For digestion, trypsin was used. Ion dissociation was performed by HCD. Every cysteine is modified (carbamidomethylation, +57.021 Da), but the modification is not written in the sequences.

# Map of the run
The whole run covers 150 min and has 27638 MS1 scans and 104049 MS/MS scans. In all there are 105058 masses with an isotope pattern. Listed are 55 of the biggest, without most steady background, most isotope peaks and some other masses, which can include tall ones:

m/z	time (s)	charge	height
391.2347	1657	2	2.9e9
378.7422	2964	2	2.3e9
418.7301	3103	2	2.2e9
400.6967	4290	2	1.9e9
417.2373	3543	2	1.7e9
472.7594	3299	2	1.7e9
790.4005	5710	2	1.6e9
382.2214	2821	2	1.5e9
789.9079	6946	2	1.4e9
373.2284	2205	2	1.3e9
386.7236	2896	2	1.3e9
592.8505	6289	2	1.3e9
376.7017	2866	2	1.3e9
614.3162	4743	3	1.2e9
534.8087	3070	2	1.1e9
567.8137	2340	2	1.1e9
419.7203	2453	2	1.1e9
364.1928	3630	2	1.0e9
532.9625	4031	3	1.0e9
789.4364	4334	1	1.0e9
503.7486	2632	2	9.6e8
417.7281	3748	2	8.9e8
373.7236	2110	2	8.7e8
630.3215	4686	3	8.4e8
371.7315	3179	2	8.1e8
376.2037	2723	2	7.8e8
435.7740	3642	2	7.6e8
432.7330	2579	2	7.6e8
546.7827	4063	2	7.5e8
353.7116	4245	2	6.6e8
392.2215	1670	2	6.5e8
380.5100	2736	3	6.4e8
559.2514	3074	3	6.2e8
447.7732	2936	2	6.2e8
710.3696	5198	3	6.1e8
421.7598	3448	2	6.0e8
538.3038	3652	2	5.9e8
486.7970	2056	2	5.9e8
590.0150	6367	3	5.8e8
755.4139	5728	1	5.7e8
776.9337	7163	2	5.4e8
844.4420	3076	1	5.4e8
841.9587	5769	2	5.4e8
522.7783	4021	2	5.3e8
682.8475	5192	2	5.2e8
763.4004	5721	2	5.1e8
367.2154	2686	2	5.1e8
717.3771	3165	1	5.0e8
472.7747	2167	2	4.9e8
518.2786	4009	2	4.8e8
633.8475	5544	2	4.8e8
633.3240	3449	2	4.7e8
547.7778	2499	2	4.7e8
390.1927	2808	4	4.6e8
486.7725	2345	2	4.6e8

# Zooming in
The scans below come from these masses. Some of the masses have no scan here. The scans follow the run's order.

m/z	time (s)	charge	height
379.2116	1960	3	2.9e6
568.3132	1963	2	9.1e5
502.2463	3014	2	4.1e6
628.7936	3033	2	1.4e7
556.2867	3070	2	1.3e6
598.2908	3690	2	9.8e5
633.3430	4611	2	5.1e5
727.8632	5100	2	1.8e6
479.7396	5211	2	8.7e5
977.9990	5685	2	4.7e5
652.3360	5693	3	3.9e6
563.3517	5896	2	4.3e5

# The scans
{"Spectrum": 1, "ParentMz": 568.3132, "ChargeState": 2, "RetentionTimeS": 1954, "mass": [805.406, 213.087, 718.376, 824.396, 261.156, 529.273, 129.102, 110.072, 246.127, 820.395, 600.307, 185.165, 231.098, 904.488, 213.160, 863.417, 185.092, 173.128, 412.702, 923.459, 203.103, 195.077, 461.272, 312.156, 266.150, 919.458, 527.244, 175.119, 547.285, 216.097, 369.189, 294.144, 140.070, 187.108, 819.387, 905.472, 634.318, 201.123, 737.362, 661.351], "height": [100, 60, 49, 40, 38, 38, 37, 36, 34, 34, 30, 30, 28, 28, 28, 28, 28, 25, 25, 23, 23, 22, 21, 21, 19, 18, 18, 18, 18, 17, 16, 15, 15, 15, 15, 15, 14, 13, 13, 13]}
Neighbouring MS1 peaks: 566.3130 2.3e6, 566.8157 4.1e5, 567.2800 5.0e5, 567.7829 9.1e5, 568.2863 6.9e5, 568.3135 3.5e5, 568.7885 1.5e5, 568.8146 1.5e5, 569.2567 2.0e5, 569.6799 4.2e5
Suggested sequence: VLVSHAPQER
Probability correct: 0.99
Other candidates: none in contention
Interpreted peaks:
110.072 → Imm-H
175.119 → y(1)
185.165 → a(2)
213.160 → b(2)
369.189 → y(6)++
412.702 → y(7)++
529.273 → y(4)
600.307 → y(5)
737.362 → y(6)
824.396 → y(7)
905.472 → y(8)-H2O
923.459 → y(8)

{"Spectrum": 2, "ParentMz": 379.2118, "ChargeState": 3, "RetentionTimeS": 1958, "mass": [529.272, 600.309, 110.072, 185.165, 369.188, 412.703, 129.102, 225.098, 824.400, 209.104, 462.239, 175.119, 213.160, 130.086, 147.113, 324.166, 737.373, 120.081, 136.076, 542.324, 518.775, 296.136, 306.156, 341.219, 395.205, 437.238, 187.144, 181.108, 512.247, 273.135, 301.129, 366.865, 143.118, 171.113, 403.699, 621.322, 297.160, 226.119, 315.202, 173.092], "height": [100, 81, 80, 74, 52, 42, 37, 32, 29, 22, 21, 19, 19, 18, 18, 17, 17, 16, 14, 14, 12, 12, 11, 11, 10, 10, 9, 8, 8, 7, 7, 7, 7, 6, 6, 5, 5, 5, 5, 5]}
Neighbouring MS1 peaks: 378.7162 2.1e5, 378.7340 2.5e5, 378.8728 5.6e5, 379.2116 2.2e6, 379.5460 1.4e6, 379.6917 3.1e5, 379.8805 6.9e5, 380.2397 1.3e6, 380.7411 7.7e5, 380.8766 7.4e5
Same neutral mass as scan 1, in a different charge state and at about the same time. The peaks in common include scan 1's b(2), y(1), y(4), y(5), y(6), y(6)++, y(7) and y(7)++.
Suggested sequence: VLVSHAPQER
Probability correct: 0.99
Other candidates: none in contention
Interpreted peaks:
110.072 → Imm-H
175.119 → y(1)
181.108 → int. HA-CO
185.165 → a(2)
209.104 → int. HA
213.160 → b(2)
225.098 → int. SH
226.119 → int. PQ
296.136 → int. SHA
306.156 → int. HAP
324.166 → int. VSH
369.188 → y(6)++
395.205 → int. VSHA
403.699 → y(7)-H2O++
412.703 → y(7)++
462.239 → y(8)++
512.247 → y(4)-NH3
518.775 → y(9)++
529.272 → y(4)
600.309 → y(5)
737.373 → y(6)
824.400 → y(7)

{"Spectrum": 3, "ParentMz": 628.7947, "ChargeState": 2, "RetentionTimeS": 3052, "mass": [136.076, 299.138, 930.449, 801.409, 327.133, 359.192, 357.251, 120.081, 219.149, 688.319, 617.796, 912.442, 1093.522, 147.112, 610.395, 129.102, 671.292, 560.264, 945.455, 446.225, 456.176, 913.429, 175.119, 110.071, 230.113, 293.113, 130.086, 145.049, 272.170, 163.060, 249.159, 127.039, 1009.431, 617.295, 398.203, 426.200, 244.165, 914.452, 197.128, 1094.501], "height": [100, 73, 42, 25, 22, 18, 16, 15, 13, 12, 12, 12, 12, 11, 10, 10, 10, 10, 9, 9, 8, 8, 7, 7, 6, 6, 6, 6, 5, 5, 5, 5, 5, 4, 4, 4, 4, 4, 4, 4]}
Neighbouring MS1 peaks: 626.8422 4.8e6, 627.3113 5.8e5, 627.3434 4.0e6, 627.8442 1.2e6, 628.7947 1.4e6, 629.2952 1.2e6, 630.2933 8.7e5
Suggested sequence: NATM(+15.99)IEAYEAK
Probability correct: 0.60
Other candidates: none in contention
Interpreted peaks:
129.102 → y(1)-H2O
130.086 → y(1)-NH3
136.076 → Imm-Y
147.112 → y(1)

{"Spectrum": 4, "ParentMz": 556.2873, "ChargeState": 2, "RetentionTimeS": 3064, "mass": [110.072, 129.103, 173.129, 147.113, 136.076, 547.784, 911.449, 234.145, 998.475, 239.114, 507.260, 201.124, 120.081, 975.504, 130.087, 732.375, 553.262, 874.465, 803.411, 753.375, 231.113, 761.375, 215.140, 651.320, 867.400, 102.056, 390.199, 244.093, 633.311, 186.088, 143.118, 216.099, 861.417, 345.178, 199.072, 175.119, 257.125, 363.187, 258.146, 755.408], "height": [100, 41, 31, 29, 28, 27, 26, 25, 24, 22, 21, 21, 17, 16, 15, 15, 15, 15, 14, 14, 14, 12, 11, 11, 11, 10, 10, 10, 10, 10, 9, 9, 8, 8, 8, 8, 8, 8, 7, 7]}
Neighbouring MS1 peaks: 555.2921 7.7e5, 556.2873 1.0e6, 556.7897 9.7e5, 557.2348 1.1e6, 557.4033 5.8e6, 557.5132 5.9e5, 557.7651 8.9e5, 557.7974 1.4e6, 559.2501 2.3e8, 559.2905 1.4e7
Suggested sequence: LSGTSLYNEK
Probability correct: 0.99
Other candidates: none in contention
Interpreted peaks:
102.056 → Imm-E
129.103 → y(1)-H2O
130.087 → y(1)-NH3
136.076 → Imm-Y
147.113 → y(1)
173.129 → a(2)
201.124 → b(2)
258.146 → b(3)
390.199 → y(3)
553.262 → y(4)
753.375 → y(6)
911.449 → y(8)
998.475 → y(9)

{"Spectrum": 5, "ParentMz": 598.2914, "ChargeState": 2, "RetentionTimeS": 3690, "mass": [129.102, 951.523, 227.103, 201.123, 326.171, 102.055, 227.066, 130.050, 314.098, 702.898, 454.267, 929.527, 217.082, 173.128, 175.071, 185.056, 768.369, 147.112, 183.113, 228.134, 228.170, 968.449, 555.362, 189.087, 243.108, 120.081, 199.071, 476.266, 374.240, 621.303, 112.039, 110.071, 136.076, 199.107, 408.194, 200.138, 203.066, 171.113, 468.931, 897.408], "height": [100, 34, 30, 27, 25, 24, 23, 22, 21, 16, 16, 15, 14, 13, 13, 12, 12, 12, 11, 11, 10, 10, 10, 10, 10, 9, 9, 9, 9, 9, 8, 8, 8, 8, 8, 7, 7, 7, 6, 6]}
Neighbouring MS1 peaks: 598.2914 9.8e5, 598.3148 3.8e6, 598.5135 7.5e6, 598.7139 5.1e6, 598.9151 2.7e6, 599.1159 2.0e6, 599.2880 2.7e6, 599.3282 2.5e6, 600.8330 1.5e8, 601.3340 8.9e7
Suggested sequence: GAVAEFGGVTCK
Probability correct: 0.90
Other candidates: none in contention
Interpreted peaks:
102.055 → Imm-E
120.081 → Imm-F
129.102 → y(1)-H2O
147.112 → y(1)
200.138 → a(3)
228.134 → b(3)
408.194 → y(3)
621.303 → y(6)
768.369 → y(7)
897.408 → y(8)
968.449 → y(9)

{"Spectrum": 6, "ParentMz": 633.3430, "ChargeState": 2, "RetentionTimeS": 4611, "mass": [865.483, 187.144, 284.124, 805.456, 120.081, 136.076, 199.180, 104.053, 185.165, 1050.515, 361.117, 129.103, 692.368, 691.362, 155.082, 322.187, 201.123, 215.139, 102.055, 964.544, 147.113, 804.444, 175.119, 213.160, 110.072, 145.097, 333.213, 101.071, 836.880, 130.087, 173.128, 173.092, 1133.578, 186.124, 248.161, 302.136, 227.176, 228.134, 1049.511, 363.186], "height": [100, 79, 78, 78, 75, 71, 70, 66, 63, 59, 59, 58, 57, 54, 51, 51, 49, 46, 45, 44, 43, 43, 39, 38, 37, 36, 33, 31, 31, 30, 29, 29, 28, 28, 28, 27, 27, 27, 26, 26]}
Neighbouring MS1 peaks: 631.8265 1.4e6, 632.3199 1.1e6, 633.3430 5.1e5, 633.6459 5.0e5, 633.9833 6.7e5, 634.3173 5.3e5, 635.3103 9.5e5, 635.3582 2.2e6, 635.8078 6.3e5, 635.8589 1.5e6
Suggested sequence: ATEVSANFISVK
Probability correct: 0.90
Other candidates: none in contention
Interpreted peaks:
102.055 → Imm-E
120.081 → Imm-F
129.103 → y(1)-H2O
130.087 → y(1)-NH3
145.097 → a(2)
147.113 → y(1)
155.082 → b(2)-H2O
173.092 → b(2)
284.124 → b(3)-H2O
302.136 → b(3)
333.213 → y(3)
865.483 → y(8)
964.544 → y(9)

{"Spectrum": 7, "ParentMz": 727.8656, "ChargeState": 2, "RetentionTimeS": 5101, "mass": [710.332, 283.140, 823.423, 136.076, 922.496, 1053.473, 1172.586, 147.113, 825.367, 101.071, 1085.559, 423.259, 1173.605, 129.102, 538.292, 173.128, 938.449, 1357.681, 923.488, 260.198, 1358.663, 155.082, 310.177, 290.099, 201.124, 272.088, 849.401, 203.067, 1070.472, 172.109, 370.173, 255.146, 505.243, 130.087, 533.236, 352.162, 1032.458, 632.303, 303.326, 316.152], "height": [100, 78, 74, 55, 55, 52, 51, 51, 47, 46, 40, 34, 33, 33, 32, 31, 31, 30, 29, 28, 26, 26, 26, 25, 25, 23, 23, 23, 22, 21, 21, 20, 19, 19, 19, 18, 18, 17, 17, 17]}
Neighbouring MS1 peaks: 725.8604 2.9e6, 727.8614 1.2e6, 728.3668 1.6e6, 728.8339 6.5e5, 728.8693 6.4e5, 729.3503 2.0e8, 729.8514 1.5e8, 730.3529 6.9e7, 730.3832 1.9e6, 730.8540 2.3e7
Suggested sequence: PGQSYVLGDDYLK
Probability correct: 0.99
Other candidates: none in contention
Interpreted peaks:
101.071 → Imm-Q
129.102 → y(1)-H2O
130.087 → y(1)-NH3
136.076 → Imm-Y
147.113 → y(1)
155.082 → b(2)
255.146 → a(3)
260.198 → y(2)
283.140 → b(3)
352.162 → b(4)-H2O
370.173 → b(4)
423.259 → y(3)
505.243 → a(5)
533.236 → b(5)
538.292 → y(4)
632.303 → b(6)
710.332 → y(6)
823.423 → y(7)
922.496 → y(8)
1032.458 → b(10)
1085.559 → y(9)
1172.586 → y(10)
1357.681 → y(12)

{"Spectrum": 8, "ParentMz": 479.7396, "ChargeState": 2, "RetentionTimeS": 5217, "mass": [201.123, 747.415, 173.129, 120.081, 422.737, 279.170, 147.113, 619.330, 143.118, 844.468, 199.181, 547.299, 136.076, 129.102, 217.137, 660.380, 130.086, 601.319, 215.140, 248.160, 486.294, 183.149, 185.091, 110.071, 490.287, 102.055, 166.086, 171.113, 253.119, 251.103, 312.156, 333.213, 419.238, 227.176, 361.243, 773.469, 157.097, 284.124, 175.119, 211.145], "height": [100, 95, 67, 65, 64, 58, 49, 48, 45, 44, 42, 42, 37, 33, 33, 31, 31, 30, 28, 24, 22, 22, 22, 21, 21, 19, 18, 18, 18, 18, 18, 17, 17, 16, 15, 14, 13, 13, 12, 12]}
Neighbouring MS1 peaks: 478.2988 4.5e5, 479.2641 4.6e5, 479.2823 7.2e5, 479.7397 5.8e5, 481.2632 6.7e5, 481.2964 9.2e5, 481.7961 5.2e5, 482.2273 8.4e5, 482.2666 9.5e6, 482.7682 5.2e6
Suggested sequence: (-17.03)-QDIEELTK
Probability correct: 0.99
Other candidates: none in contention
Interpreted peaks:
102.055 → Imm-E
129.102 → y(1)-H2O
130.086 → y(1)-NH3
147.113 → y(1)
248.160 → y(2)
312.156 → a(3)
361.243 → y(3)
490.287 → y(4)
601.319 → y(5)-H2O
619.330 → y(5)

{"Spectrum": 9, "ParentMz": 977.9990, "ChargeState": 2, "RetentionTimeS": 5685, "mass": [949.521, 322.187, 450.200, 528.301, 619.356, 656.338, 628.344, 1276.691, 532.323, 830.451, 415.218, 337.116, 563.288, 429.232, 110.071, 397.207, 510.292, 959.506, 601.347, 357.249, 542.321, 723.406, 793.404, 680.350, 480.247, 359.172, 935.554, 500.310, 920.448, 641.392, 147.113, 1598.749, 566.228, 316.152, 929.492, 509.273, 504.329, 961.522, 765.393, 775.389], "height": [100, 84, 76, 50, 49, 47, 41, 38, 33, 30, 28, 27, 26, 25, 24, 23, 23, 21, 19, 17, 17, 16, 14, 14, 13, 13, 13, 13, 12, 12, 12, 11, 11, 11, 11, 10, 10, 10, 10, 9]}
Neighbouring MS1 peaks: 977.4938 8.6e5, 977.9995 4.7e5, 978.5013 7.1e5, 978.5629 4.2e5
Suggested sequence: YLCELPIHGAITDDPIK
Probability correct: 0.90
Other candidates: none in contention
Interpreted peaks:
110.071 → Imm-H
147.113 → y(1)
357.249 → y(3)
566.228 → b(4)
929.492 → y(9)
1276.691 → y(12)
1598.749 → b(14)

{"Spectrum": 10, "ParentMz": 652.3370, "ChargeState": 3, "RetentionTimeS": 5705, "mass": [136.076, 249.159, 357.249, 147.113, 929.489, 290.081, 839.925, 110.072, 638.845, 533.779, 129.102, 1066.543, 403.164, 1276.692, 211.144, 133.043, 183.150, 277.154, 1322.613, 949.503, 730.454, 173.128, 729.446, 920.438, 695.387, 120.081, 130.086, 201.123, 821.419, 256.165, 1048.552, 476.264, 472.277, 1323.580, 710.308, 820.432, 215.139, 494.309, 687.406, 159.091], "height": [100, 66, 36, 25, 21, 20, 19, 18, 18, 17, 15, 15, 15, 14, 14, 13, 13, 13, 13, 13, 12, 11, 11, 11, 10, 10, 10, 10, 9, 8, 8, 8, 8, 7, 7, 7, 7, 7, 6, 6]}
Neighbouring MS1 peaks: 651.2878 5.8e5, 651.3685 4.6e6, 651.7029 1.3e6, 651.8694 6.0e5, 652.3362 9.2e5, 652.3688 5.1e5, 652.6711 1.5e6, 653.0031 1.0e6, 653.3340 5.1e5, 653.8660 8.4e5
Same neutral mass as scan 9, in a different charge state and at about the same time. The peaks in common include scan 9's y(1), y(3), y(9) and y(12).
Suggested sequence: YLCELPIHGAITDDPIK
Probability correct: 0.99
Other candidates: none in contention
Interpreted peaks:
110.072 → Imm-H
129.102 → y(1)-H2O
130.086 → y(1)-NH3
133.043 → Imm-C(cam)
136.076 → Imm-Y
147.113 → y(1)
183.150 → int. LP-CO
211.144 → int. LP
215.139 → int. IT
249.159 → a(2)
277.154 → b(2)
290.081 → int. CE
357.249 → y(3)
403.164 → int. LCE
472.277 → y(4)
476.264 → int. PIHGA
533.779 → y(10)++
638.845 → y(12)++
695.387 → y(13)++
839.925 → y(15)++
929.489 → y(9)
1048.552 → y(10)-H2O
1066.543 → y(10)
1276.692 → y(12)

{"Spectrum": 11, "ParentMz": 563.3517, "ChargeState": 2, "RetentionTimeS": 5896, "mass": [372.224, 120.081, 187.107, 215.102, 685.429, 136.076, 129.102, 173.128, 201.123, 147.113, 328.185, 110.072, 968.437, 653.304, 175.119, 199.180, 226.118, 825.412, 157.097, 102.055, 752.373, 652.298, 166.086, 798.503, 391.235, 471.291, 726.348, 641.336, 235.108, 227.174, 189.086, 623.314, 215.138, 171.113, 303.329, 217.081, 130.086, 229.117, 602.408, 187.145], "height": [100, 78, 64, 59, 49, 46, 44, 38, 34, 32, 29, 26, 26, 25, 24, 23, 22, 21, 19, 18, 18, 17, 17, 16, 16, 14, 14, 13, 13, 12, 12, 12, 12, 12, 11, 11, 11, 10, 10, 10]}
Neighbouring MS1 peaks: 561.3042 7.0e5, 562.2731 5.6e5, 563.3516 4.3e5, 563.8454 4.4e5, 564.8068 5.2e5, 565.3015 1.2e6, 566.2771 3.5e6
Suggested sequence: DVLLTIVPQK
Probability correct: 0.90
Other candidates: none in contention
Interpreted peaks:
129.102 → y(1)-H2O
130.086 → y(1)-NH3
147.113 → y(1)
187.107 → a(2)
215.102 → b(2)
328.185 → b(3)
372.224 → y(3)
471.291 → y(4)
685.429 → y(6)
798.503 → y(7)

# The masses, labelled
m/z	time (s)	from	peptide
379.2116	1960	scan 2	VLVSHAPQER
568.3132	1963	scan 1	VLVSHAPQER
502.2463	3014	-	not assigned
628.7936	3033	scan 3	NATM(+15.99)IEAYEAK (uncertain)
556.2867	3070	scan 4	LSGTSLYNEK
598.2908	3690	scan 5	GAVAEFGGVTCK
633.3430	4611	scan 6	ATEVSANFISVK
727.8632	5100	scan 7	PGQSYVLGDDYLK
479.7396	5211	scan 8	(-17.03)-QDIEELTK
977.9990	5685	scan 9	YLCELPIHGAITDDPIK
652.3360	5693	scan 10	YLCELPIHGAITDDPIK
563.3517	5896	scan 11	DVLLTIVPQK